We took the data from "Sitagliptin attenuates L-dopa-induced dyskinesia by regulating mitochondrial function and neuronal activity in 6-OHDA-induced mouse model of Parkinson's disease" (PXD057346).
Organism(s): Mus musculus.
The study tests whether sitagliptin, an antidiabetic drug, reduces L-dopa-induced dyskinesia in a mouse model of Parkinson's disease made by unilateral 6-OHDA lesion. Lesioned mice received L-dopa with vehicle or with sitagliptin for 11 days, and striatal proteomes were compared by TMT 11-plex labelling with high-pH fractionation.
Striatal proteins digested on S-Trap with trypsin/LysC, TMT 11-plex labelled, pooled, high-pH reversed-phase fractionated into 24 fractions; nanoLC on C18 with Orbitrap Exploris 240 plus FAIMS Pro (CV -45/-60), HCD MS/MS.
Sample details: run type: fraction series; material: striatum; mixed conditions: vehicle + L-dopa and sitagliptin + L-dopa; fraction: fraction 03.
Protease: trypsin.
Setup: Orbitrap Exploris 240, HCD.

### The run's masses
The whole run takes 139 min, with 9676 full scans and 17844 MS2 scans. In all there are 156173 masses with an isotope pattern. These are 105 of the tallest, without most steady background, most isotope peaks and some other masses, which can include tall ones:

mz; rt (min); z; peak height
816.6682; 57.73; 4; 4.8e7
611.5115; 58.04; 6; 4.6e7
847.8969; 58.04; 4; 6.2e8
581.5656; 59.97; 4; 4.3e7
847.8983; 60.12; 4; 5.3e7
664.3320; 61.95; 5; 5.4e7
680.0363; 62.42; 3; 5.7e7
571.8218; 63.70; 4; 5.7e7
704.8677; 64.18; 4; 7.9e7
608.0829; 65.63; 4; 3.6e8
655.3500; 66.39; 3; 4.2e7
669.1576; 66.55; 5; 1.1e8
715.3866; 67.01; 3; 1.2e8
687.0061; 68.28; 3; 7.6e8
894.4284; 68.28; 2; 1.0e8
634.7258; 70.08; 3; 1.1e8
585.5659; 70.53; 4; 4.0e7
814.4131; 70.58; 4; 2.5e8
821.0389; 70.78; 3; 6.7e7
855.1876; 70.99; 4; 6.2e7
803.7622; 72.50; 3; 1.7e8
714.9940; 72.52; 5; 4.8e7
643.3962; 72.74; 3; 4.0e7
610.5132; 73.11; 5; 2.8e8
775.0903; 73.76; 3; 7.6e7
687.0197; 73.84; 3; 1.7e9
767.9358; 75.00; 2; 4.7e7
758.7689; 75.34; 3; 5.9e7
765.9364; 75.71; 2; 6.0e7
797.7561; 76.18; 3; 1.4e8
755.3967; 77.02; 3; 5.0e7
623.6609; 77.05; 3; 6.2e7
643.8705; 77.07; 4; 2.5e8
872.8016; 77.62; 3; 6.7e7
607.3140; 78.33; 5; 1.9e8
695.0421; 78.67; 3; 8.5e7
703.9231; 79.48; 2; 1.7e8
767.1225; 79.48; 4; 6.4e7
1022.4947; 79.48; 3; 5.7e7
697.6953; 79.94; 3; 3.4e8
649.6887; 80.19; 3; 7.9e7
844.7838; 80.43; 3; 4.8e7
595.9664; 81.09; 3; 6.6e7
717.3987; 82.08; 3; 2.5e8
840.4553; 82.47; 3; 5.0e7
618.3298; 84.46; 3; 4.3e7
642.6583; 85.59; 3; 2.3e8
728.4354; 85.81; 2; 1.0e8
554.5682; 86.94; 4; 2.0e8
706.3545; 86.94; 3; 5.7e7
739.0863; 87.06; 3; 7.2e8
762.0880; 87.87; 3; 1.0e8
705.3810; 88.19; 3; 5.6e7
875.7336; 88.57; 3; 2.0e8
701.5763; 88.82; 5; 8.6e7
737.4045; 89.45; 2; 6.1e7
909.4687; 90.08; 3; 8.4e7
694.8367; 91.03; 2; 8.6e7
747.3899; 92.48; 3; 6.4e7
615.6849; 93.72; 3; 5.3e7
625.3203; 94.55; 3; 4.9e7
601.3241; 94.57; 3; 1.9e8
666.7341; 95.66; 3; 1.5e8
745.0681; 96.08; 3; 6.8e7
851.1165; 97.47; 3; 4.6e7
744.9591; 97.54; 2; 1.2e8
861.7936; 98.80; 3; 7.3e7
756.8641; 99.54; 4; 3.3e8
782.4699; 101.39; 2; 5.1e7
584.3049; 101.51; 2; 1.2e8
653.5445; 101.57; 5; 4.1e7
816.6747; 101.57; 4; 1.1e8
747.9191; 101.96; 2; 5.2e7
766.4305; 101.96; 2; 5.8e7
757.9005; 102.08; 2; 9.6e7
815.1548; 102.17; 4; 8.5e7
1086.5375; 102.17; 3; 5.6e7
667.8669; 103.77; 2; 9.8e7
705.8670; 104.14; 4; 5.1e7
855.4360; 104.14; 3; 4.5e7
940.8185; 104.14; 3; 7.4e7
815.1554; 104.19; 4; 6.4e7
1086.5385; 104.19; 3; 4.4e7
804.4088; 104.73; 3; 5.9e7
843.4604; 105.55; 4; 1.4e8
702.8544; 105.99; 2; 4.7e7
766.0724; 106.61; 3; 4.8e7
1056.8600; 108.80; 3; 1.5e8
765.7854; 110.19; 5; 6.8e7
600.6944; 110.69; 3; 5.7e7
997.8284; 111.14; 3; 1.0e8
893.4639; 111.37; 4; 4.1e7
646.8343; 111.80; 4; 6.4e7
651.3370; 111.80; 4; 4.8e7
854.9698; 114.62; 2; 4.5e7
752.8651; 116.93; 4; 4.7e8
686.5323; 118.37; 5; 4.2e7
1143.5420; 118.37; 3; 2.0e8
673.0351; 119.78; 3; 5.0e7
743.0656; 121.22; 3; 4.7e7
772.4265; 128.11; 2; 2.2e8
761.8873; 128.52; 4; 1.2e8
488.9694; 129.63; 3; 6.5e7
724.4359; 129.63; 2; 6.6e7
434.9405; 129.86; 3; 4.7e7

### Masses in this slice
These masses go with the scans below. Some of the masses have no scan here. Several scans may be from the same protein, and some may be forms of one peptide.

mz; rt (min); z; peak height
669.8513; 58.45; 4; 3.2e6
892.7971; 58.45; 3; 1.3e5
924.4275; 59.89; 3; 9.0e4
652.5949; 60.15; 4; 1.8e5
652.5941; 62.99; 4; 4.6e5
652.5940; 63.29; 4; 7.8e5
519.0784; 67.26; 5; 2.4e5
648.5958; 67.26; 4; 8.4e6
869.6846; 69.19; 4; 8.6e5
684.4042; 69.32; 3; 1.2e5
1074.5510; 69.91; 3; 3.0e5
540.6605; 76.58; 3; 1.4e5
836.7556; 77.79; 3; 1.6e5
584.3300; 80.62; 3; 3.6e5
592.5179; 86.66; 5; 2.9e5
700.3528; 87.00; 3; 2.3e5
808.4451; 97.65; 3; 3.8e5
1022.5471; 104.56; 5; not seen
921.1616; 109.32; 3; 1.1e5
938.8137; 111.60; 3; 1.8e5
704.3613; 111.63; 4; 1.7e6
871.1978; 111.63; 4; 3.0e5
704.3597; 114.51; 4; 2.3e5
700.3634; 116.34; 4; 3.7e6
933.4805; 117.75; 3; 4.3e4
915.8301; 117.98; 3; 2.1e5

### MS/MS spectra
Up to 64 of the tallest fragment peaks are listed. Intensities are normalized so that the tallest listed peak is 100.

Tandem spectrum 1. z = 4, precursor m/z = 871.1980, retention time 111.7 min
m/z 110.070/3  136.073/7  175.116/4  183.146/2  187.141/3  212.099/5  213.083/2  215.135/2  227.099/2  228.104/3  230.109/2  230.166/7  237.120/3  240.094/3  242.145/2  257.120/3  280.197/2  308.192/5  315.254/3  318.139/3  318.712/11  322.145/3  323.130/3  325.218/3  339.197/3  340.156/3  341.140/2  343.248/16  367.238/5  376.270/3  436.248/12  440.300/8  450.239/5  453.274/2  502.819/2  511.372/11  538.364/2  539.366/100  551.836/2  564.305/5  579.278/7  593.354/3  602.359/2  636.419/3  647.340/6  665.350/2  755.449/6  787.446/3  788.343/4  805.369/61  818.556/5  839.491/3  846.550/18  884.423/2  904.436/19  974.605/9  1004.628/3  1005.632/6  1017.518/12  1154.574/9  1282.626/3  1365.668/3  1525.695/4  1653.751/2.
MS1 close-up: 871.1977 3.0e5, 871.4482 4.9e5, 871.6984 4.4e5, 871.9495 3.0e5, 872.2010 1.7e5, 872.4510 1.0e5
Candidate: [+229.1629]-LPVPPLQQTLATYLQC[+57.0215]M[+15.9949]QHLVPEEQFR (99%)
Identified fragments: 175.116 [y1 +R] | 450.239 [y3 +QF] | 579.278 [y4 +E] | 805.369 [y6 +PE] | 904.436 [y7 +V] | 1017.518 [y8 +L] | 1154.574 [y9 +H] | 1282.626 [y10 +Q] | 343.248 [b1 +[+229.1629]-L] | 440.300 [b2 +P] | 539.366 [b3 +V] | 636.419 [b4 +P] | 846.550 [b6 +PL] | 974.605 [b7 +Q] | 788.343 [y6-NH3] | 1365.668 [y11-CH4SO] | 1525.695 [y12-CH4SO] | 1653.751 [y13-CH4SO] | 315.254 [a1] | 511.372 [a3] | 818.556 [a6] | 187.141 [internal TL-CO] | 212.099 [internal QT-H2O] | 215.135 [internal TL] | 227.099 [internal PE] | 230.109 [internal QT] | 242.145 [internal LQ] | 257.120 [internal QQ] | 308.192 [internal PPL] | 339.197 [internal PLQ] | 436.248 [internal PPLQ] | 564.305 [internal PPLQQ] | 665.350 [internal PPLQQT] | 110.070 [imm(H)] | 136.073 [imm(Y)] | 230.166 [intact tag]

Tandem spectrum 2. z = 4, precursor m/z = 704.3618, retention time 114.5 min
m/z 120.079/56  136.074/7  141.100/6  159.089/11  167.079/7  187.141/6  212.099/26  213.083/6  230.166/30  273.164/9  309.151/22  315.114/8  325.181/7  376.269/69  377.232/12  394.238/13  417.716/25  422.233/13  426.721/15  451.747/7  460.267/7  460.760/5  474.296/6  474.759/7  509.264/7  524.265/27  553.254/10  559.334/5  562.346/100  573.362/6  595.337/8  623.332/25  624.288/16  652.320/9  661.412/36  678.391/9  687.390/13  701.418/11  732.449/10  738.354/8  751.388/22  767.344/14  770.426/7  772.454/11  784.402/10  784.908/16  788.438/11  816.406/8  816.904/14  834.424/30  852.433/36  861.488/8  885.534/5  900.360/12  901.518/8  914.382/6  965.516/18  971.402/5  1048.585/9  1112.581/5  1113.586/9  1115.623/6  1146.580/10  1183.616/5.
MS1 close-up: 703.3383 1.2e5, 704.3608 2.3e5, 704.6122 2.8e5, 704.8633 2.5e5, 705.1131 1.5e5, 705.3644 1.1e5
Candidate: [+229.1629]-FM[+15.9949]VQTIFAPPNISDM[+15.9949]EAVWK[+229.1629] (99%)
Identified fragments: 376.269 [y1 +K[+229.1629]] | 562.346 [y2 +W] | 661.412 [y3 +V] | 732.449 [y4 +A] | 861.488 [y5 +E] | 816.406 [y12++] | 377.232 [b1 +[+229.1629]-F] | 524.265 [b2 +M[+15.9949]] | 623.332 [b3 +V] | 751.388 [b4 +Q] | 852.433 [b5 +T] | 965.516 [b6 +I] | 1112.581 [b7 +F] | 1183.616 [b8 +A] | 273.164 [y2-NH3++] | 1146.580 [y8-CH4SO] | 784.402 [y12-CH4SO++] | 460.267 [b2-CH4SO] | 559.334 [b3-CH4SO] | 687.390 [b4-CH4SO] | 788.438 [b5-CH4SO] | 834.424 [b5-H2O] | 901.518 [b6-CH4SO] | 1048.585 [b7-CH4SO] | 595.337 [a3] | 212.099 [internal PN] | 309.151 [internal PPN] | 325.181 [internal PNI] | 422.233 [internal PPNI] | 509.264 [internal PPNIS] | 624.288 [internal PPNISD] | 120.079 [imm(F)] | 159.089 [imm(W)] | 230.166 [intact tag] | 784.908 [y12-CH4SO++ M+1] | 816.904 [y12++ M+1]

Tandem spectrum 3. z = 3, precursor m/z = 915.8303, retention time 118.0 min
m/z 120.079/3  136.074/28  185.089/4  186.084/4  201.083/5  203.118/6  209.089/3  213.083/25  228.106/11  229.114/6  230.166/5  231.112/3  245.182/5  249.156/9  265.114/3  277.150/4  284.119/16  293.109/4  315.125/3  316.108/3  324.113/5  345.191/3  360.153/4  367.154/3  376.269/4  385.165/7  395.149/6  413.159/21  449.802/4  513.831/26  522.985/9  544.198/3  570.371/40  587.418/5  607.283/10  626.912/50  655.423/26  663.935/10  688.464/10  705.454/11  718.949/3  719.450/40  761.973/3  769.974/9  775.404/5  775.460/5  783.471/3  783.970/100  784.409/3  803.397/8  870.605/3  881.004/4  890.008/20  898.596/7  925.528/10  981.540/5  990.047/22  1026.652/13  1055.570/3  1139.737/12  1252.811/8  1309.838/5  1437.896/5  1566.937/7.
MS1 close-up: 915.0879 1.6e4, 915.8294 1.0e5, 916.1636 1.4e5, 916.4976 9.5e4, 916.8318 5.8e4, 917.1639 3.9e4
Candidate: [+229.1629]-K[+229.1629]TPIQILGQEPDAEMVEYLI (99%)
Identified fragments: 245.182 [y2 +LI] | 587.418 [b1 +[+229.1629]-K[+229.1629]] | 688.464 [b2 +T] | 898.596 [b4 +PI] | 449.802 [b4++] | 1026.652 [b5 +Q] | 513.831 [b5++] | 1139.737 [b6 +I] | 570.371 [b6++] | 1252.811 [b7 +L] | 626.912 [b7++] | 1309.838 [b8 +G] | 655.423 [b8++] | 1437.896 [b9 +Q] | 719.450 [b9++] | 1566.937 [b10 +E] | 783.970 [b10++] | 890.008 [b12++ +PD] | 925.528 [b13++ +A] | 990.047 [b14++ +E] | 1055.570 [b15++ +M] | 775.460 [b10-NH3++] | 881.004 [b12-H2O++] | 981.540 [b14-NH3++] | 870.605 [a4] | 185.089 [internal PD-CO] | 186.084 [internal GQ] | 201.083 [internal AE] | 203.118 [internal MV-CO] | 213.083 [internal PD] | 229.114 [internal VE] | 231.112 [internal MV] | 249.156 [internal YL-CO] | 265.114 [internal EY-CO] | 277.150 [internal YL] | 284.119 [internal PDA] | 293.109 [internal EY] | 315.125 [internal GQE] | 316.108 [internal DAE] | 360.153 [internal EMV] | 413.159 [internal EPDA] | 544.198 [internal PDAEM] | 136.074 [imm(Y)] | 230.166 [intact tag]

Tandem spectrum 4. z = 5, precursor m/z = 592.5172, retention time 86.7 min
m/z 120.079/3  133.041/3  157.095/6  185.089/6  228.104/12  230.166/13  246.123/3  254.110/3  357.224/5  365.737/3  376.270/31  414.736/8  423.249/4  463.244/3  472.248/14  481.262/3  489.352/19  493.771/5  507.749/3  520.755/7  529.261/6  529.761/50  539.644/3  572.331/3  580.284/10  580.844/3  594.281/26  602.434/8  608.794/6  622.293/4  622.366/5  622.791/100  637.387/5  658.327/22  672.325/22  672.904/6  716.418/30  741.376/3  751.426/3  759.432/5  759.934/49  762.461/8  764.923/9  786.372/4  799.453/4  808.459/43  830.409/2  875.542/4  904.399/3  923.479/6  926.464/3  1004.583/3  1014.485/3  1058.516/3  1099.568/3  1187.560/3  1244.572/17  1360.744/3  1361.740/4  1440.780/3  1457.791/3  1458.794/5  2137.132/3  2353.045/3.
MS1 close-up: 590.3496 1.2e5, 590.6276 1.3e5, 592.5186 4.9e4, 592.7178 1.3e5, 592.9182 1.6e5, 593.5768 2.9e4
Candidate: [+229.1629]-VRLDDDDEGVPSSALREIC[+57.0215]LLK[+229.1629] (99%)
Identified fragments: 376.270 [y1 +K[+229.1629]] | 489.352 [y2 +L] | 602.434 [y3 +L] | 762.461 [y4 +C[+57.0215]] | 875.542 [y5 +I] | 1004.583 [y6 +E] | 580.844 [y7++ +R] | 637.387 [y8++ +L] | 672.904 [y9++ +A] | 716.418 [y10++ +S] | 759.934 [y11++ +S] | 808.459 [y12++ +P] | 572.331 [y13+++ +V] | 357.224 [b4++] | 414.736 [b5++ +D] | 472.248 [b6++ +D] | 1058.516 [b7 +D] | 529.761 [b7++] | 1187.560 [b8 +E] | 594.281 [b8++] | 1244.572 [b9 +G] | 622.791 [b9++] | 672.325 [b10++ +V] | 786.372 [b19+++] | 751.426 [y11-NH3++] | 799.453 [y12-H2O++] | 926.464 [b6-NH3] | 463.244 [b6-H2O++] | 520.755 [b7-H2O++] | 157.095 [internal GV] | 185.089 [internal PS] | 133.041 [imm(C(cam))] | 230.166 [intact tag]

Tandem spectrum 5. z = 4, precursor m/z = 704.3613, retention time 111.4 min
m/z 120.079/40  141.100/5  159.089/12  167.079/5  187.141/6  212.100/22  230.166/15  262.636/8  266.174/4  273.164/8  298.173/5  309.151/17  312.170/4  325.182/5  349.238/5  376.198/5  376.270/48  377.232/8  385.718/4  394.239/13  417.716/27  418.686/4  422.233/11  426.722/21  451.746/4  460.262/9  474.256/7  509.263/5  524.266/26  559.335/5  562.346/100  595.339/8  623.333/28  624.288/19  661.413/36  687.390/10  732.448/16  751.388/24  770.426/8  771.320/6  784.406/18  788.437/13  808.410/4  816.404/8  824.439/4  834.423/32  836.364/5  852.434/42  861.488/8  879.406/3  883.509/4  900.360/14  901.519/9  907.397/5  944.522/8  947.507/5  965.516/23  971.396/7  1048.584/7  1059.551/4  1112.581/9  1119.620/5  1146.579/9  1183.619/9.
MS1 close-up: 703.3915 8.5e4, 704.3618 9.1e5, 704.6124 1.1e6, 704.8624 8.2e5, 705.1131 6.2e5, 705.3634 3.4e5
The same precursor as scan 2, but 3 min earlier. The peaks in common include that scan's b7, b8, y1, y2, y3, y4, y5 and y12++.
Candidate: [+229.1629]-FM[+15.9949]VQTIFAPPNISDM[+15.9949]EAVWK[+229.1629] (99%)
Identified fragments: 376.270 [y1 +K[+229.1629]] | 562.346 [y2 +W] | 661.413 [y3 +V] | 732.448 [y4 +A] | 861.488 [y5 +E] | 816.404 [y12++] | 377.232 [b1 +[+229.1629]-F] | 524.266 [b2 +M[+15.9949]] | 623.333 [b3 +V] | 751.388 [b4 +Q] | 852.434 [b5 +T] | 965.516 [b6 +I] | 1112.581 [b7 +F] | 1183.619 [b8 +A] | 273.164 [y2-NH3++] | 944.522 [y6-CH4SO] | 1059.551 [y7-CH4SO] | 1146.579 [y8-CH4SO] | 784.406 [y12-CH4SO++] | 559.335 [b3-CH4SO] | 687.390 [b4-CH4SO] | 788.437 [b5-CH4SO] | 834.423 [b5-H2O] | 901.519 [b6-CH4SO] | 947.507 [b6-H2O] | 1048.584 [b7-CH4SO] | 1119.620 [b8-CH4SO] | 349.238 [a1] | 595.339 [a3] | 824.439 [a5] | 212.100 [internal PN] | 309.151 [internal PPN] | 325.182 [internal PNI] | 422.233 [internal PPNI] | 509.263 [internal PPNIS] | 624.288 [internal PPNISD] | 120.079 [imm(F)] | 159.089 [imm(W)] | 230.166 [intact tag]

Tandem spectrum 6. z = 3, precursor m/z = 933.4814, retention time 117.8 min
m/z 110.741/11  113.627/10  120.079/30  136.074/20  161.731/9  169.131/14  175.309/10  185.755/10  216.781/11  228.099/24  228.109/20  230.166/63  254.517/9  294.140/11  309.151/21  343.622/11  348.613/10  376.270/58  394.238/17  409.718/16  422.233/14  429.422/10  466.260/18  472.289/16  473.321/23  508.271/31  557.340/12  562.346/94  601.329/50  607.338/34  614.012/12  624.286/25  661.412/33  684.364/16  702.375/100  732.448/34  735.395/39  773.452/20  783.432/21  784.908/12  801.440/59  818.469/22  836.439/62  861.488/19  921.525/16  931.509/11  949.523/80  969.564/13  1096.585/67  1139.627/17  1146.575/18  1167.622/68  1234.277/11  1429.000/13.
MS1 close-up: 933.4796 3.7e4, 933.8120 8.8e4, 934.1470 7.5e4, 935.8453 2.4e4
Relative to scan 5, the neutral mass is about 15.99 Da lighter. The peaks in common include scan 5's y1, y2, y3, y4 and y5. Shifted by that mass: scan 5's b2 to 508.271, b3 to 607.338, b4 to 735.395, b5 to 836.439, b6 to 949.523.
Candidate: [+229.1629]-FMVQTIFAPPNISDM[+15.9949]EAVWK[+229.1629] (99%)
Identified fragments: 376.270 [y1 +K[+229.1629]] | 562.346 [y2 +W] | 661.412 [y3 +V] | 732.448 [y4 +A] | 861.488 [y5 +E] | 508.271 [b2 +[+229.1629]-FM] | 607.338 [b3 +V] | 735.395 [b4 +Q] | 836.439 [b5 +T] | 949.523 [b6 +I] | 1096.585 [b7 +F] | 1167.622 [b8 +A] | 1146.575 [y8-CH4SO] | 931.509 [b6-H2O] | 921.525 [a6] | 1139.627 [a8] | 309.151 [internal PPN] | 422.233 [internal PPNI] | 624.286 [internal PPNISD] | 120.079 [imm(F)] | 230.166 [intact tag]

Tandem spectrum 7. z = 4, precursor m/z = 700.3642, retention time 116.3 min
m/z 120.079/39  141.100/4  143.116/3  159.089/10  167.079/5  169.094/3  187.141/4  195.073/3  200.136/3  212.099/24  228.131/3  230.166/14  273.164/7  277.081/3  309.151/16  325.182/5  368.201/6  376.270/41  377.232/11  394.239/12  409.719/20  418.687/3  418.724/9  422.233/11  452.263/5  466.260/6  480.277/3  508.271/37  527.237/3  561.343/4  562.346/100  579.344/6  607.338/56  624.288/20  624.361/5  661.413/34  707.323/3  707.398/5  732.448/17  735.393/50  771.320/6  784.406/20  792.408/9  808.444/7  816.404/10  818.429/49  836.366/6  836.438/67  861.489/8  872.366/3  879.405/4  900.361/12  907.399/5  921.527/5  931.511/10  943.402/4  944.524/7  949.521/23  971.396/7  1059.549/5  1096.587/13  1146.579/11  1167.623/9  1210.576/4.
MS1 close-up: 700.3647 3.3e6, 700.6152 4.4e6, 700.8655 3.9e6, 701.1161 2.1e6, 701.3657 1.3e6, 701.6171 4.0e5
The same neutral mass as scan 6, in a different charge state. The peaks in common include that scan's b6, b7, b8, y1, y2, y3, y4 and y5.
Candidate: [+229.1629]-FMVQTIFAPPNISDM[+15.9949]EAVWK[+229.1629] (99%)
Identified fragments: 376.270 [y1 +K[+229.1629]] | 562.346 [y2 +W] | 661.413 [y3 +V] | 732.448 [y4 +A] | 861.489 [y5 +E] | 1210.576 [y8 +SDM[+15.9949]] | 816.404 [y12++] | 377.232 [b1 +[+229.1629]-F] | 508.271 [b2 +M] | 607.338 [b3 +V] | 735.393 [b4 +Q] | 836.438 [b5 +T] | 949.521 [b6 +I] | 1096.587 [b7 +F] | 1167.623 [b8 +A] | 273.164 [y2-NH3++] | 944.524 [y6-CH4SO] | 1059.549 [y7-CH4SO] | 1146.579 [y8-CH4SO] | 784.406 [y12-CH4SO++] | 818.429 [b5-H2O] | 931.511 [b6-H2O] | 480.277 [a2] | 579.344 [a3] | 707.398 [a4] | 808.444 [a5] | 921.527 [a6] | 141.100 [internal AP-CO] | 169.094 [internal AP] | 200.136 [internal VQ-CO] | 212.099 [internal PN] | 228.131 [internal VQ] | 277.081 [internal M[+15.9949]E] | 309.151 [internal PPN] | 325.182 [internal PNI] | 422.233 [internal PPNI] | 527.237 [internal PNISD] | 624.288 [internal PPNISD] | 120.079 [imm(F)] | 159.089 [imm(W)] | 230.166 [intact tag]

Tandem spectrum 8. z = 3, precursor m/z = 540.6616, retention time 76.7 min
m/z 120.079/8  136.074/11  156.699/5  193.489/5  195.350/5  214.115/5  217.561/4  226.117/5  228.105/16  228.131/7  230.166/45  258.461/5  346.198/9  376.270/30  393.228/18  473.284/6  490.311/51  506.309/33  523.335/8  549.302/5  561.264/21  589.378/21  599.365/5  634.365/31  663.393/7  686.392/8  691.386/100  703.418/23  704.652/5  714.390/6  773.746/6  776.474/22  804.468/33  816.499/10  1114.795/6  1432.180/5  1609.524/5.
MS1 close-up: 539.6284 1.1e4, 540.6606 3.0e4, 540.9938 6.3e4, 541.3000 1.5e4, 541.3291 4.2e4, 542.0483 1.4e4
Candidate: [+229.1629]-YIQGILNVNK[+229.1629] (99%)
Identified fragments: 376.270 [y1 +K[+229.1629]] | 490.311 [y2 +N] | 589.378 [y3 +V] | 703.418 [y4 +N] | 816.499 [y5 +L] | 393.228 [b1 +[+229.1629]-Y] | 506.309 [b2 +I] | 634.365 [b3 +Q] | 691.386 [b4 +G] | 804.468 [b5 +I] | 473.284 [y2-NH3] | 686.392 [y4-NH3] | 663.393 [a4] | 776.474 [a5] | 214.115 [internal NV] | 228.131 [internal LN] | 136.074 [imm(Y)] | 230.166 [intact tag]

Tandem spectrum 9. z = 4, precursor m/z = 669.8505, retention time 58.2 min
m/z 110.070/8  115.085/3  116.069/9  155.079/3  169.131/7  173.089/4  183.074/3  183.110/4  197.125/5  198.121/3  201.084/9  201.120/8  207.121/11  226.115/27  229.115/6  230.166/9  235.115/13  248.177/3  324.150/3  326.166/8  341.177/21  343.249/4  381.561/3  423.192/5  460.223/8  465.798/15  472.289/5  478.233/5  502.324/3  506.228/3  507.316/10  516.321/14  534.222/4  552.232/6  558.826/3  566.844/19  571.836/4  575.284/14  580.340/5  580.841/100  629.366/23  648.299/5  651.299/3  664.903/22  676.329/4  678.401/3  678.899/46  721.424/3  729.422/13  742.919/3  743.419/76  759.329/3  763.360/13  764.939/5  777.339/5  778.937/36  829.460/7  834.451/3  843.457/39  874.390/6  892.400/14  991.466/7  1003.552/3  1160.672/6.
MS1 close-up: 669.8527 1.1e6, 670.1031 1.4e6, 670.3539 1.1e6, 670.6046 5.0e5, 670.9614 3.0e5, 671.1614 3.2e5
Candidate: [+229.1629]-LETK[+229.1629]TEPVEAEVESTPHPQP (99%)
Identified fragments: 116.069 [y1 +P] | 341.177 [y3 +PQ] | 478.233 [y4 +H] | 575.284 [y5 +P] | 676.329 [y6 +T] | 763.360 [y7 +S] | 892.400 [y8 +E] | 991.466 [y9 +V] | 343.249 [b1 +[+229.1629]-L] | 472.289 [b2 +E] | 465.798 [b4++ +TK[+229.1629]] | 516.321 [b5++ +T] | 1160.672 [b6 +E] | 580.841 [b6++] | 629.366 [b7++ +P] | 678.899 [b8++ +V] | 743.419 [b9++ +E] | 778.937 [b10++ +A] | 843.457 [b11++ +E] | 226.115 [y2-H2O] | 324.150 [y3-NH3] | 460.223 [y4-H2O] | 874.390 [y8-H2O] | 507.316 [b5-H2O++] | 571.836 [b6-H2O++] | 834.451 [b11-H2O++] | 169.131 [internal PV-CO] | 173.089 [internal EA-CO] | 183.074 [internal EA-H2O] | 197.125 [internal PV] | 201.084 [internal EA] | 201.120 [internal VE-CO] | 207.121 [internal PH-CO] | 229.115 [internal VE] | 235.115 [internal PH] | 326.166 [internal EPV] | 423.192 [internal STPH] | 110.070 [imm(H)] | 230.166 [intact tag]

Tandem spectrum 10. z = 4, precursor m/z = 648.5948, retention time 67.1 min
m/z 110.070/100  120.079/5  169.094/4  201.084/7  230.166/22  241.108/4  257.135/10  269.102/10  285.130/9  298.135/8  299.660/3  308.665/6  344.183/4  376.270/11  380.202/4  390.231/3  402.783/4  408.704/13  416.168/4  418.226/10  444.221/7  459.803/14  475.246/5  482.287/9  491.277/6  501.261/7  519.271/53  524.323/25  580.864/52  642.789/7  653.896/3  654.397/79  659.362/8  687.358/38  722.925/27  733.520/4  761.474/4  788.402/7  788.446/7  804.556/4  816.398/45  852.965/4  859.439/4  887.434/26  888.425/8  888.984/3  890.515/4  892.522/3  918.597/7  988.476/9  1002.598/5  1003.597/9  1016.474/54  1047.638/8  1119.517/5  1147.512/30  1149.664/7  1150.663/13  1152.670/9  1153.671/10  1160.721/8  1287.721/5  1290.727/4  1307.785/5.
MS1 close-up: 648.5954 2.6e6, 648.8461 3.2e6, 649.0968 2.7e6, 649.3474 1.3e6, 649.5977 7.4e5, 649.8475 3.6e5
Candidate: [+229.1629]-GMTPAEAEMHFLENAK[+229.1629]K[+229.1629] (99%)
Identified fragments: 376.270 [y1 +K[+229.1629]] | 733.520 [y2 +K[+229.1629]] | 804.556 [y3 +A] | 402.783 [y3++] | 918.597 [y4 +N] | 459.803 [y4++] | 1047.638 [y5 +E] | 524.323 [y5++] | 1160.721 [y6 +L] | 580.864 [y6++] | 1307.785 [y7 +F] | 654.397 [y7++] | 722.925 [y8++ +H] | 482.287 [y8+++] | 788.446 [y9++ +M] | 852.965 [y10++ +E] | 418.226 [b2 +[+229.1629]-GM] | 519.271 [b3 +T] | 687.358 [b5 +PA] | 816.398 [b6 +E] | 887.434 [b7 +A] | 1016.474 [b8 +E] | 1147.512 [b9 +M] | 642.789 [b10++ +H] | 501.261 [b3-H2O] | 390.231 [a2] | 491.277 [a3] | 659.362 [a5] | 788.402 [a6] | 859.439 [a7] | 988.476 [a8] | 1119.517 [a9] | 169.094 [internal PA] | 201.084 [internal AE] | 241.108 [internal MH-CO] | 257.135 [internal HF-CO] | 269.102 [internal MH] | 285.130 [internal HF] | 298.135 [internal PAE] | 416.168 [internal MHF] | 110.070 [imm(H)] | 120.079 [imm(F)] | 230.166 [intact tag]

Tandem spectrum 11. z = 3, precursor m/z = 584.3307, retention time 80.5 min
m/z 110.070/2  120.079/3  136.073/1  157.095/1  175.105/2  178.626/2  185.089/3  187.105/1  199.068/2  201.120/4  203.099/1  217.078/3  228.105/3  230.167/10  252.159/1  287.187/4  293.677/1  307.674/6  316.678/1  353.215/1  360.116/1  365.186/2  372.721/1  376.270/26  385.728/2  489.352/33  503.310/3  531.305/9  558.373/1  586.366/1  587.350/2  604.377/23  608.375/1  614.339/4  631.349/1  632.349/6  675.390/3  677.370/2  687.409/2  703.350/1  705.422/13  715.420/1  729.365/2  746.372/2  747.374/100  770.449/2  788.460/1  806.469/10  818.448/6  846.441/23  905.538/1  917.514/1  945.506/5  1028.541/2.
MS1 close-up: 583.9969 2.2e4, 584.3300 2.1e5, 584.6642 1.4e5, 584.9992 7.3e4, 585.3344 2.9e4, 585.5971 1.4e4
Candidate: [+229.1629]-GPFTDVVTTN[+0.9840]LK[+229.1629] (99%)
Identified fragments: 376.270 [y1 +K[+229.1629]] | 489.352 [y2 +L] | 604.377 [y3 +N[+0.9840]] | 705.422 [y4 +T] | 353.215 [y4++] | 806.469 [y5 +T] | 905.538 [y6 +V] | 287.187 [b1 +[+229.1629]-G] | 531.305 [b3 +PF] | 632.349 [b4 +T] | 747.374 [b5 +D] | 846.441 [b6 +V] | 945.506 [b7 +V] | 586.366 [y3-H2O] | 587.350 [y3-NH3] | 687.409 [y4-H2O] | 788.460 [y5-H2O] | 614.339 [b4-H2O] | 729.365 [b5-H2O] | 1028.541 [b8-H2O] | 503.310 [a3] | 818.448 [a6] | 917.514 [a7] | 175.105 [internal TT-CO] | 185.089 [internal TT-H2O] | 199.068 [internal TD-H2O] | 201.120 [internal VT] | 203.099 [internal TT] | 217.078 [internal TD] | 120.079 [imm(F)] | 230.167 [intact tag]

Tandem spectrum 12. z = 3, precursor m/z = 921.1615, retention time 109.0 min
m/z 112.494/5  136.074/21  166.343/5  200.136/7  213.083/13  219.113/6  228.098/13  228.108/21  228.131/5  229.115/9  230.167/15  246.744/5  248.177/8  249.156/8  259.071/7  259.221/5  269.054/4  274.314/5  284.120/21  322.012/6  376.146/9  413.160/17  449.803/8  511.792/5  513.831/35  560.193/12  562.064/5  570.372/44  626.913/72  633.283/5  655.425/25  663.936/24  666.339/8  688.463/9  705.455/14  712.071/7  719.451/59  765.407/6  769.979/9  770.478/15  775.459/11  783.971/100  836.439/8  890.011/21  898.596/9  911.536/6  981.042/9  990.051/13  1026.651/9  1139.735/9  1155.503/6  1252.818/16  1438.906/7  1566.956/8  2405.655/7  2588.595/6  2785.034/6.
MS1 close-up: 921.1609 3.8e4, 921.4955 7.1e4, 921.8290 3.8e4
Against scan 3, the neutral mass is about 15.99 Da heavier. The peaks in common include that scan's b6++, b7, b7++, b8++, b9++, b10++, b12++ and b14++.
Candidate: [+229.1629]-K[+229.1629]TPIQILGQEPDAEM[+15.9949]VEYLI (99%)
Identified fragments: 688.463 [b2 +[+229.1629]-K[+229.1629]T] | 898.596 [b4 +PI] | 449.803 [b4++] | 1026.651 [b5 +Q] | 513.831 [b5++] | 1139.735 [b6 +I] | 570.372 [b6++] | 1252.818 [b7 +L] | 626.913 [b7++] | 655.425 [b8++ +G] | 719.451 [b9++ +Q] | 783.971 [b10++ +E] | 890.011 [b12++ +PD] | 990.051 [b14++ +AE] | 775.459 [b10-NH3++] | 981.042 [b14-H2O++] | 213.083 [internal PD] | 229.115 [internal VE] | 284.120 [internal PDA] | 376.146 [internal EM[+15.9949]V] | 413.160 [internal EPDA] | 560.193 [internal PDAEM[+15.9949]] | 136.074 [imm(Y)] | 230.167 [intact tag]

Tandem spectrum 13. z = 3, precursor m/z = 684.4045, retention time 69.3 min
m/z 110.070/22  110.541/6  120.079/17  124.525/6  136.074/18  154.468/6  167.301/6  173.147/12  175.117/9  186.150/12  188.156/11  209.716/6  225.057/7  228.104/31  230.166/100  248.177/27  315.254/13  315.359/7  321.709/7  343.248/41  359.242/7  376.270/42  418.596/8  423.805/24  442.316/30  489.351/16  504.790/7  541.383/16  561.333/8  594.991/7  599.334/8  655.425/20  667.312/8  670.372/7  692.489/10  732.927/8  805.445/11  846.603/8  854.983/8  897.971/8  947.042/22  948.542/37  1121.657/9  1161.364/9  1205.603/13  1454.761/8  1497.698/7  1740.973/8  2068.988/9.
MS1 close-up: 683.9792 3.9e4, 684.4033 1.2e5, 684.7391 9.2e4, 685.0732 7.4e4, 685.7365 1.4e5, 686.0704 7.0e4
Candidate: [+229.1629]-LVVNFQC[+57.0215]DK[+229.1629]LK[+229.1629] (99%)
Identified fragments: 376.270 [y1 +K[+229.1629]] | 489.351 [y2 +L] | 846.603 [y3 +K[+229.1629]] | 423.805 [y3++] | 1121.657 [y5 +C[+57.0215]D] | 561.333 [y5++] | 805.445 [y9++] | 854.983 [y10++ +V] | 343.248 [b1 +[+229.1629]-L] | 442.316 [b2 +V] | 541.383 [b3 +V] | 655.425 [b4 +N] | 1205.603 [b8] | 359.242 [y1-NH3] | 315.254 [a1] | 120.079 [imm(F)] | 230.166 [intact tag]

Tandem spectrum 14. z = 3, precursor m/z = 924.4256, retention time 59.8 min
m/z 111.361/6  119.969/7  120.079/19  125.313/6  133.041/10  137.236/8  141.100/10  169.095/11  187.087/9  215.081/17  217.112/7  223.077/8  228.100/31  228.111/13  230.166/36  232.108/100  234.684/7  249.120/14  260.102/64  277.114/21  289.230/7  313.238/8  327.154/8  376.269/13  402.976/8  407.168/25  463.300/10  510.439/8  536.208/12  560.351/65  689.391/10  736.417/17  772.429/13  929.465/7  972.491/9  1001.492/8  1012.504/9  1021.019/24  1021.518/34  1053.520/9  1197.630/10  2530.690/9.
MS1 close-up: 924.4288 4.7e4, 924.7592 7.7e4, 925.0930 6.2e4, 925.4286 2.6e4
Candidate: C[+57.0215]VFEMPNENDK[+229.1629]LNDM[+15.9949]EPSK[+229.1629] (55%); or C[+57.0215]VFEM[+15.9949]PNENDK[+229.1629]LNDMEPSK[+229.1629] (30%)
Identified fragments under the best match: 376.269 [y1 +K[+229.1629]] | 463.300 [y2 +S] | 560.351 [y3 +P] | 689.391 [y4 +E] | 260.102 [b2 +C[+57.0215]V] | 407.168 [b3 +F] | 536.208 [b4 +E] | 772.429 [y5-CH4SO] | 1001.492 [y7-CH4SO] | 133.041 [a1] | 232.108 [a2] | 249.120 [internal FE-CO] | 277.114 [internal FE] | 120.079 [imm(F)] | 230.166 [intact tag]

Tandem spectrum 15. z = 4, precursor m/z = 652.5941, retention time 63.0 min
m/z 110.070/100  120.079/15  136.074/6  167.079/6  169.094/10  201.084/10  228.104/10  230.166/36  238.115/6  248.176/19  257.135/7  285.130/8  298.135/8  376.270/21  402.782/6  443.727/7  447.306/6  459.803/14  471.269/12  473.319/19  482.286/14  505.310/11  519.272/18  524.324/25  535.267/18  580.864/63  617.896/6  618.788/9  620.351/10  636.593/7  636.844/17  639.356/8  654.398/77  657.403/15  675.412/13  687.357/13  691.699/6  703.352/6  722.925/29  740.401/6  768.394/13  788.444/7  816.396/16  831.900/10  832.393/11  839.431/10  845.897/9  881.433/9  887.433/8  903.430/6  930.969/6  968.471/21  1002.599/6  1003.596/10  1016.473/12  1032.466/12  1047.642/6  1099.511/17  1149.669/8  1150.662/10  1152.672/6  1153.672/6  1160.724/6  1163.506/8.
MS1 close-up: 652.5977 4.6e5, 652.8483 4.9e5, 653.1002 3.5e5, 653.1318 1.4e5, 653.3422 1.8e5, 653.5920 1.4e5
Relative to scan 10, the neutral mass is about 16.00 Da heavier. The peaks in common include scan 10's y5, y5++, y6, y6++, y7++, y8++, y8+++ and y9++. Moved by the same mass: scan 10's b3 to 535.267, b5 to 703.352, b6 to 832.393, b7 to 903.430, b8 to 1032.466.
Candidate: [+229.1629]-GM[+15.9949]TPAEAEMHFLENAK[+229.1629]K[+229.1629] (55%); or [+229.1629]-GMTPAEAEM[+15.9949]HFLENAK[+229.1629]K[+229.1629] (40%)
Identified fragments under the best match: 376.270 [y1 +K[+229.1629]] | 402.782 [y3++ +AK[+229.1629]] | 459.803 [y4++ +N] | 1047.642 [y5 +E] | 524.324 [y5++] | 1160.724 [y6 +L] | 580.864 [y6++] | 654.398 [y7++ +F] | 722.925 [y8++ +H] | 482.286 [y8+++] | 788.444 [y9++ +M] | 691.699 [y14+++] | 535.267 [b3 +[+229.1629]-GM[+15.9949]T] | 703.352 [b5 +PA] | 832.393 [b6 +E] | 903.430 [b7 +A] | 1032.466 [b8 +E] | 1163.506 [b9 +M] | 471.269 [b3-CH4SO] | 639.356 [b5-CH4SO] | 768.394 [b6-CH4SO] | 839.431 [b7-CH4SO] | 968.471 [b8-CH4SO] | 1099.511 [b9-CH4SO] | 636.593 [parent-CH4SO++++] | 169.094 [internal PA] | 201.084 [internal AE] | 257.135 [internal HF-CO] | 285.130 [internal HF] | 298.135 [internal PAE] | 110.070 [imm(H)] | 120.079 [imm(F)] | 230.166 [intact tag] | 636.844 [parent-CH4SO++++ M+1]

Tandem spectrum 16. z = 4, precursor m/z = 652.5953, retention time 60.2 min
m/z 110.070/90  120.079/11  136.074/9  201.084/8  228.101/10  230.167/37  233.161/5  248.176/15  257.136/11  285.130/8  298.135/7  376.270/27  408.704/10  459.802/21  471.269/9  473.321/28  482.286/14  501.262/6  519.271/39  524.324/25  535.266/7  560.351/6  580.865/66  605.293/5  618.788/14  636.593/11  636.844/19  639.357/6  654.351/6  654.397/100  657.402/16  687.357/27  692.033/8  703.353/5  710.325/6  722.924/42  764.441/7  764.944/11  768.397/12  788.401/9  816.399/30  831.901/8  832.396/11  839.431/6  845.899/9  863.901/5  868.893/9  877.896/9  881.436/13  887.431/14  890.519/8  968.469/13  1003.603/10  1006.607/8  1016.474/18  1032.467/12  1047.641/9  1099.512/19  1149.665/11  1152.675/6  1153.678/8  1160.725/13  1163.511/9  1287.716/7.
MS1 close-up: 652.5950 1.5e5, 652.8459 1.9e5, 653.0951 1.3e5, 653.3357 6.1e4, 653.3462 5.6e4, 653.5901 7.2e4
Relative to scan 10, this peptide measures about 16.00 Da heavier. Shared peaks include scan 10's y4++, y5, y5++, y6, y6++, y7++, y8++ and y8+++. Moved by the same mass: scan 10's b9 to 1163.511.
Candidate: [+229.1629]-GMTPAEAEM[+15.9949]HFLENAK[+229.1629]K[+229.1629] (99%)
Identified fragments: 376.270 [y1 +K[+229.1629]] | 459.802 [y4++ +NAK[+229.1629]] | 1047.641 [y5 +E] | 524.324 [y5++] | 1160.725 [y6 +L] | 580.865 [y6++] | 654.397 [y7++ +F] | 722.924 [y8++ +H] | 482.286 [y8+++] | 519.271 [b3 +[+229.1629]-GMT] | 687.357 [b5 +PA] | 816.399 [b6 +E] | 887.431 [b7 +A] | 1016.474 [b8 +E] | 1163.511 [b9 +M[+15.9949]] | 501.262 [b3-H2O] | 1099.512 [b9-CH4SO] | 788.401 [a6] | 636.593 [parent-CH4SO++++] | 201.084 [internal AE] | 257.136 [internal HF-CO] | 285.130 [internal HF] | 298.135 [internal PAE] | 110.070 [imm(H)] | 120.079 [imm(F)] | 230.167 [intact tag] | 636.844 [parent-CH4SO++++ M+1]

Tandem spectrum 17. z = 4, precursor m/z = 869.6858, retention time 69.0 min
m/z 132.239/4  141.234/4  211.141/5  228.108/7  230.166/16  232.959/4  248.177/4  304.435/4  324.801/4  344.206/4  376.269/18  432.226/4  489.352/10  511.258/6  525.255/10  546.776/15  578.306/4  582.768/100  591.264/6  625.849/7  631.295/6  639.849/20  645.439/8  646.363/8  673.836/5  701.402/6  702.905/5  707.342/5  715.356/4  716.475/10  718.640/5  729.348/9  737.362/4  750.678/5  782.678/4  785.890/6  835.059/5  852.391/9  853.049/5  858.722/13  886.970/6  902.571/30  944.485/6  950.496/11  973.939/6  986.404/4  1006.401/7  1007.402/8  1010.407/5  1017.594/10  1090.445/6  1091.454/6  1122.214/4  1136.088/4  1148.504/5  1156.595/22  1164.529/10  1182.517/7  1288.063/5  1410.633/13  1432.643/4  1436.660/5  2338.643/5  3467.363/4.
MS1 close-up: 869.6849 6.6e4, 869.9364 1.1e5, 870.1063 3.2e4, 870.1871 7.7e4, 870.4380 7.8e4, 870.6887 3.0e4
Candidate: [+229.1629]-NSFERGEDPLVDDQNERDIN[+0.9840]SVAGVLK[+229.1629] (80%); or [+229.1629]-NSFERGEDPLVDDQN[+0.9840]ERDINSVAGVLK[+229.1629] (15%)
Identified fragments under the best match: 376.269 [y1 +K[+229.1629]] | 489.352 [y2 +L] | 645.439 [y4 +GV] | 716.475 [y5 +A] | 902.571 [y7 +SV] | 1017.594 [y8 +N[+0.9840]] | 701.402 [y11++ +RDI] | 886.970 [y14++ +QNE] | 944.485 [y15++ +D] | 1156.595 [y19++] | 344.206 [b1 +[+229.1629]-N] | 578.306 [b3 +SF] | 707.342 [b4 +E] | 432.226 [b5++ +R] | 525.255 [b7++ +GE] | 1164.529 [b8 +D] | 582.768 [b8++] | 631.295 [b9++ +P] | 737.362 [b11++ +LV] | 852.391 [b13++ +DD] | 782.678 [b18+++] | 858.722 [b20+++ +IN[+0.9840]] | 211.141 [internal PL] | 230.166 [intact tag]

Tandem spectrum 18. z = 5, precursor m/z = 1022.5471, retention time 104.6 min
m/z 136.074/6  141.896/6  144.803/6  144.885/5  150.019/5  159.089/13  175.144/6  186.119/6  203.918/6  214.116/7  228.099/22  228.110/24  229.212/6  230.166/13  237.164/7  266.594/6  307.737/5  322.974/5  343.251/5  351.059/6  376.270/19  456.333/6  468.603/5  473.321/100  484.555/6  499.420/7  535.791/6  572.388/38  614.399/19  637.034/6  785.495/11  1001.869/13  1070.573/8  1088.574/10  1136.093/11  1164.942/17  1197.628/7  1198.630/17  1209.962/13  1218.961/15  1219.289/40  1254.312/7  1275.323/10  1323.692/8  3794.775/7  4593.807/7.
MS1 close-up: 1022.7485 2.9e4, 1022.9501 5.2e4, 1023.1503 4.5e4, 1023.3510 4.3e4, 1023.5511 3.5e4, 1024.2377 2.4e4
Candidate: [+229.1629]-LLGTPTEEQWPAM[+15.9949]TK[+229.1629]LPDYK[+229.1629]PYPMYPATTSLVNVVPK[+229.1629] (60%); or [+229.1629]-LLGTPTEEQWPAMTK[+229.1629]LPDYK[+229.1629]PYPM[+15.9949]YPATTSLVNVVPK[+229.1629] (25%)
Identified fragments under the best match: 376.270 [y1 +K[+229.1629]] | 473.321 [y2 +P] | 237.164 [y2++] | 572.388 [y3 +V] | 785.495 [y5 +NV] | 343.251 [b1 +[+229.1629]-L] | 456.333 [b2 +L] | 614.399 [b4 +GT] | 1070.573 [b8] | 1198.630 [b9 +Q] | 1323.692 [b19++] | 1001.869 [b20+++ +K[+229.1629]] | 1088.574 [b22+++ +PY] | 1218.961 [b25+++ +PMY] | 186.119 [internal VN-CO] | 214.116 [internal VN] | 136.074 [imm(Y)] | 159.089 [imm(W)] | 230.166 [intact tag] | 1219.289 [b25+++ M+1]

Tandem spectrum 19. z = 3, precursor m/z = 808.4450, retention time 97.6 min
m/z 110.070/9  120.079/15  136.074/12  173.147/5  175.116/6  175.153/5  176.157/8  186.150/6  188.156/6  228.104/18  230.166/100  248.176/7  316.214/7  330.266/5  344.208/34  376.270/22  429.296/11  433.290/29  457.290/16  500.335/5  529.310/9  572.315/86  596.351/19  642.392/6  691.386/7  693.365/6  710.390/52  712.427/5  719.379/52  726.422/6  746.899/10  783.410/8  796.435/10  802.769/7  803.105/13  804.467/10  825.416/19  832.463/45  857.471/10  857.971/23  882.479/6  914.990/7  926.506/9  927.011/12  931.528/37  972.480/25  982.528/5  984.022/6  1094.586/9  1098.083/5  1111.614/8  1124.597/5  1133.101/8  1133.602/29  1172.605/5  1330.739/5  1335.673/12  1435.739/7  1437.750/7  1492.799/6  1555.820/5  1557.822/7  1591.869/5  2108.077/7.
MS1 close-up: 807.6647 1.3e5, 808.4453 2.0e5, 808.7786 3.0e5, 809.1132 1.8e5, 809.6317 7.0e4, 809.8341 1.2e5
Candidate: [+229.1629]-NLDFIVYK[+229.1629]FDNYGK[+229.1629] (99%)
Identified fragments: 376.270 [y1 +K[+229.1629]] | 433.290 [y2 +G] | 596.351 [y3 +Y] | 710.390 [y4 +N] | 825.416 [y5 +D] | 972.480 [y6 +F] | 1492.799 [y8 +YK[+229.1629]] | 746.899 [y8++] | 1591.869 [y9 +V] | 796.435 [y9++] | 926.506 [y11++ +FI] | 984.022 [y12++ +D] | 344.208 [b1 +[+229.1629]-N] | 457.290 [b2 +L] | 572.315 [b3 +D] | 719.379 [b4 +F] | 832.463 [b5 +I] | 931.528 [b6 +V] | 1094.586 [b7 +Y] | 726.422 [b8++ +K[+229.1629]] | 857.471 [b10++ +FD] | 693.365 [y4-NH3] | 316.214 [a1] | 429.296 [a2] | 691.386 [a4] | 804.467 [a5] | 802.769 [parent-NH3+++] | 783.410 [internal YK[+229.1629]FD] | 120.079 [imm(F)] | 136.074 [imm(Y)] | 230.166 [intact tag] | 803.105 [parent-NH3+++ M+1] | 927.011 [y11++ M+1]

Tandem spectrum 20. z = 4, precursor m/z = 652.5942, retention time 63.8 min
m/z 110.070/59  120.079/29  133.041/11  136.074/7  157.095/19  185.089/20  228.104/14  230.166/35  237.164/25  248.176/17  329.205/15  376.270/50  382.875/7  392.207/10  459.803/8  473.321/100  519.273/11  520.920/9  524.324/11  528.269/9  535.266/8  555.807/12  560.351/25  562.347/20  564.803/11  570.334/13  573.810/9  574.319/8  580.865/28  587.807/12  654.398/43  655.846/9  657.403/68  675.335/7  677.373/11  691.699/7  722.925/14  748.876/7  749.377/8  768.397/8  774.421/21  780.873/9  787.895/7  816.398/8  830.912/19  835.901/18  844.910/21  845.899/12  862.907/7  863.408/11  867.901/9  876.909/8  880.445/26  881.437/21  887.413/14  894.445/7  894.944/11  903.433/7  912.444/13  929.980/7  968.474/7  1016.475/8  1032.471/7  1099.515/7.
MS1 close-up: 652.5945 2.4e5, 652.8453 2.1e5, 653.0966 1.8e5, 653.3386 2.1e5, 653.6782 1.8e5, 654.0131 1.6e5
The same precursor as scan 16, but 4 min later. A modification may sit on another residue here, which would move the fragments between the two sites. The peaks in common include scan 16's y1, y4++, y5++, y6++, y7++ and y8++.
Candidate: [+229.1629]-GM[+15.9949]TPAEAEMHFLENAK[+229.1629]K[+229.1629] (50%); or [+229.1629]-GMTPAEAEM[+15.9949]HFLENAK[+229.1629]K[+229.1629] (45%)
Identified fragments under the best match: 376.270 [y1 +K[+229.1629]] | 459.803 [y4++ +NAK[+229.1629]] | 524.324 [y5++ +E] | 580.865 [y6++ +L] | 654.398 [y7++ +F] | 722.925 [y8++ +H] | 691.699 [y14+++] | 535.266 [b3 +[+229.1629]-GM[+15.9949]T] | 903.433 [b7] | 1032.471 [b8 +E] | 768.397 [b6-CH4SO] | 968.474 [b8-CH4SO] | 1099.515 [b9-CH4SO] | 110.070 [imm(H)] | 120.079 [imm(F)] | 230.166 [intact tag]

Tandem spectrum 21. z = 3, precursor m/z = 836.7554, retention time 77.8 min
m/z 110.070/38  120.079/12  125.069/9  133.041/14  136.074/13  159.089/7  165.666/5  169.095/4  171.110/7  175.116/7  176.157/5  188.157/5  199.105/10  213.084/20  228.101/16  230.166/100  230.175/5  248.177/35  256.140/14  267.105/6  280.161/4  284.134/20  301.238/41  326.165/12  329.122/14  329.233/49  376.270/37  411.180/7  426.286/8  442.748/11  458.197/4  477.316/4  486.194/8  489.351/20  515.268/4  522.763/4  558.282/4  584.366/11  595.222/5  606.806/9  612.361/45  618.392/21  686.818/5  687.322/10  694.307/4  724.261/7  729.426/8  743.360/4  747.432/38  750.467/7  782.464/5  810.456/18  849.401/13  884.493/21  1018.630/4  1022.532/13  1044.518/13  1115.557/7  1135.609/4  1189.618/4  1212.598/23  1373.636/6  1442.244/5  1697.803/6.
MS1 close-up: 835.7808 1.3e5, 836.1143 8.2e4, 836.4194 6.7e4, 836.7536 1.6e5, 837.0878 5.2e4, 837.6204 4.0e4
Candidate: [+229.1629]-VPWPTPDLC[+57.0215]PAC[+57.0215]HEEIK[+229.1629] isolated at M+1 (99%)
Identified fragments: 376.270 [y1 +K[+229.1629]] | 489.351 [y2 +I] | 618.392 [y3 +E] | 747.432 [y4 +E] | 884.493 [y5 +H] | 442.748 [y5++] | 1044.518 [y6 +C[+57.0215]] | 522.763 [y6++] | 1115.557 [y7 +A] | 558.282 [y7++] | 1212.598 [y8 +P] | 606.806 [y8++] | 686.818 [y9++ +C[+57.0215]] | 743.360 [y10++ +L] | 1697.803 [y12 +PD] | 849.401 [y12++] | 329.233 [b1 +[+229.1629]-V] | 426.286 [b2 +P] | 612.361 [b3 +W] | 810.456 [b5 +PT] | 1022.532 [b7 +PD] | 1135.609 [b8 +L] | 729.426 [y4-H2O] | 301.238 [a1] | 584.366 [a3] | 782.464 [a5] | 169.095 [internal PA] | 171.110 [internal PT-CO] | 199.105 [internal PT] | 213.084 [internal PD] | 256.140 [internal PW-CO] | 267.105 [internal HE] | 284.134 [internal PW] | 326.165 [internal PDL] | 329.122 [internal C[+57.0215]PA] | 411.180 [internal PTPD] | 486.194 [internal PDLC[+57.0215]] | 595.222 [internal PAC[+57.0215]HE] | 694.307 [internal PWPTPD] | 724.261 [internal PAC[+57.0215]HEE] | 110.070 [imm(H)] | 133.041 [imm(C(cam))] | 159.089 [imm(W)] | 230.166 [intact tag] | 687.322 [y9++ M+1]

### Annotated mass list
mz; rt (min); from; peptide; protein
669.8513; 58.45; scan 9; [+229.1629]-LETK[+229.1629]TEPVEAEVESTPHPQP; Epb41l3
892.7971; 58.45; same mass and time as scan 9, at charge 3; [+229.1629]-LETK[+229.1629]TEPVEAEVESTPHPQP; Epb41l3
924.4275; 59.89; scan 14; C[+57.0215]VFEMPNENDK[+229.1629]LNDM[+15.9949]EPSK[+229.1629] (site uncertain); Vapa
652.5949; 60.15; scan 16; [+229.1629]-GMTPAEAEM[+15.9949]HFLENAK[+229.1629]K[+229.1629]; Epb41l3
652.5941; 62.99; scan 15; [+229.1629]-GM[+15.9949]TPAEAEMHFLENAK[+229.1629]K[+229.1629] (site uncertain); Epb41l3
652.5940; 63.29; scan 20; [+229.1629]-GM[+15.9949]TPAEAEMHFLENAK[+229.1629]K[+229.1629] (site uncertain); Epb41l3
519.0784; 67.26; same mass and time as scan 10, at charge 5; [+229.1629]-GMTPAEAEMHFLENAK[+229.1629]K[+229.1629]; Epb41l3
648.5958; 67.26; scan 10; [+229.1629]-GMTPAEAEMHFLENAK[+229.1629]K[+229.1629]; Epb41l3
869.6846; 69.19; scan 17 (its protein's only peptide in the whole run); [+229.1629]-NSFERGEDPLVDDQNERDIN[+0.9840]SVAGVLK[+229.1629] (site uncertain); Srgap3 (rests on one peptide)
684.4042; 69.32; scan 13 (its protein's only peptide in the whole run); [+229.1629]-LVVNFQC[+57.0215]DK[+229.1629]LK[+229.1629]; Tgm2 (rests on one peptide)
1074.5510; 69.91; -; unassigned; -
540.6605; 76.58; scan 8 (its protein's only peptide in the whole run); [+229.1629]-YIQGILNVNK[+229.1629]; Dis3l (rests on one peptide)
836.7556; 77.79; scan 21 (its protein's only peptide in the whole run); [+229.1629]-VPWPTPDLC[+57.0215]PAC[+57.0215]HEEIK[+229.1629] isolated at M+1; Qsox2 (rests on one peptide)
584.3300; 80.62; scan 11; [+229.1629]-GPFTDVVTTN[+0.9840]LK[+229.1629]; Vapa (or a close relative)
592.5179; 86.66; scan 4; [+229.1629]-VRLDDDDEGVPSSALREIC[+57.0215]LLK[+229.1629]; Cdk5
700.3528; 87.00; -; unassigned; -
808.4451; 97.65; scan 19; [+229.1629]-NLDFIVYK[+229.1629]FDNYGK[+229.1629]; Chat
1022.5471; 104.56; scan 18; [+229.1629]-LLGTPTEEQWPAM[+15.9949]TK[+229.1629]LPDYK[+229.1629]PYPMYPATTSLVNVVPK[+229.1629] (site uncertain); Cdk5
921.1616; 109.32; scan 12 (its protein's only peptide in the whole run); [+229.1629]-K[+229.1629]TPIQILGQEPDAEM[+15.9949]VEYLI; Amot (rests on one peptide)
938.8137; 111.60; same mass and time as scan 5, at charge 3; [+229.1629]-FM[+15.9949]VQTIFAPPNISDM[+15.9949]EAVWK[+229.1629]; Vapa
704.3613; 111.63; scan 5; [+229.1629]-FM[+15.9949]VQTIFAPPNISDM[+15.9949]EAVWK[+229.1629]; Vapa
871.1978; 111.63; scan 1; [+229.1629]-LPVPPLQQTLATYLQC[+57.0215]M[+15.9949]QHLVPEEQFR; Chat
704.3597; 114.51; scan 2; [+229.1629]-FM[+15.9949]VQTIFAPPNISDM[+15.9949]EAVWK[+229.1629]; Vapa
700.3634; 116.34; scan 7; [+229.1629]-FMVQTIFAPPNISDM[+15.9949]EAVWK[+229.1629]; Vapa
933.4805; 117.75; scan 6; [+229.1629]-FMVQTIFAPPNISDM[+15.9949]EAVWK[+229.1629]; Vapa
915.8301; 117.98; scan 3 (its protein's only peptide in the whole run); [+229.1629]-K[+229.1629]TPIQILGQEPDAEMVEYLI; Amot (rests on one peptide)

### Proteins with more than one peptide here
- Scans 1 and 19: 2 peptides of Choline O-acetyltransferase (Chat, Q03059). These scans cover residues 27-53 and 401-414 of its 641 residues.
- Scans 2, 5, 6, 7, 11 and 14: 3 peptides of Vesicle-associated membrane protein-associated protein A (Vapa, Q9WV55). These scans cover residues 27-38, 95-114 and 128-146 of its 249 residues. 1 of the peptides could also come from a close relative.
- Scans 4 and 18: 2 peptides of Cyclin-dependent kinase 5 (Cdk5, P49615). These scans cover residues 35-56 and 218-254 of its 292 residues.
- Scans 9, 10, 15, 16 and 20: 2 peptides of Band 4.1-like protein 3 (Epb41l3, Q9WV92). These scans cover residues 284-300 and 665-684 of its 929 residues.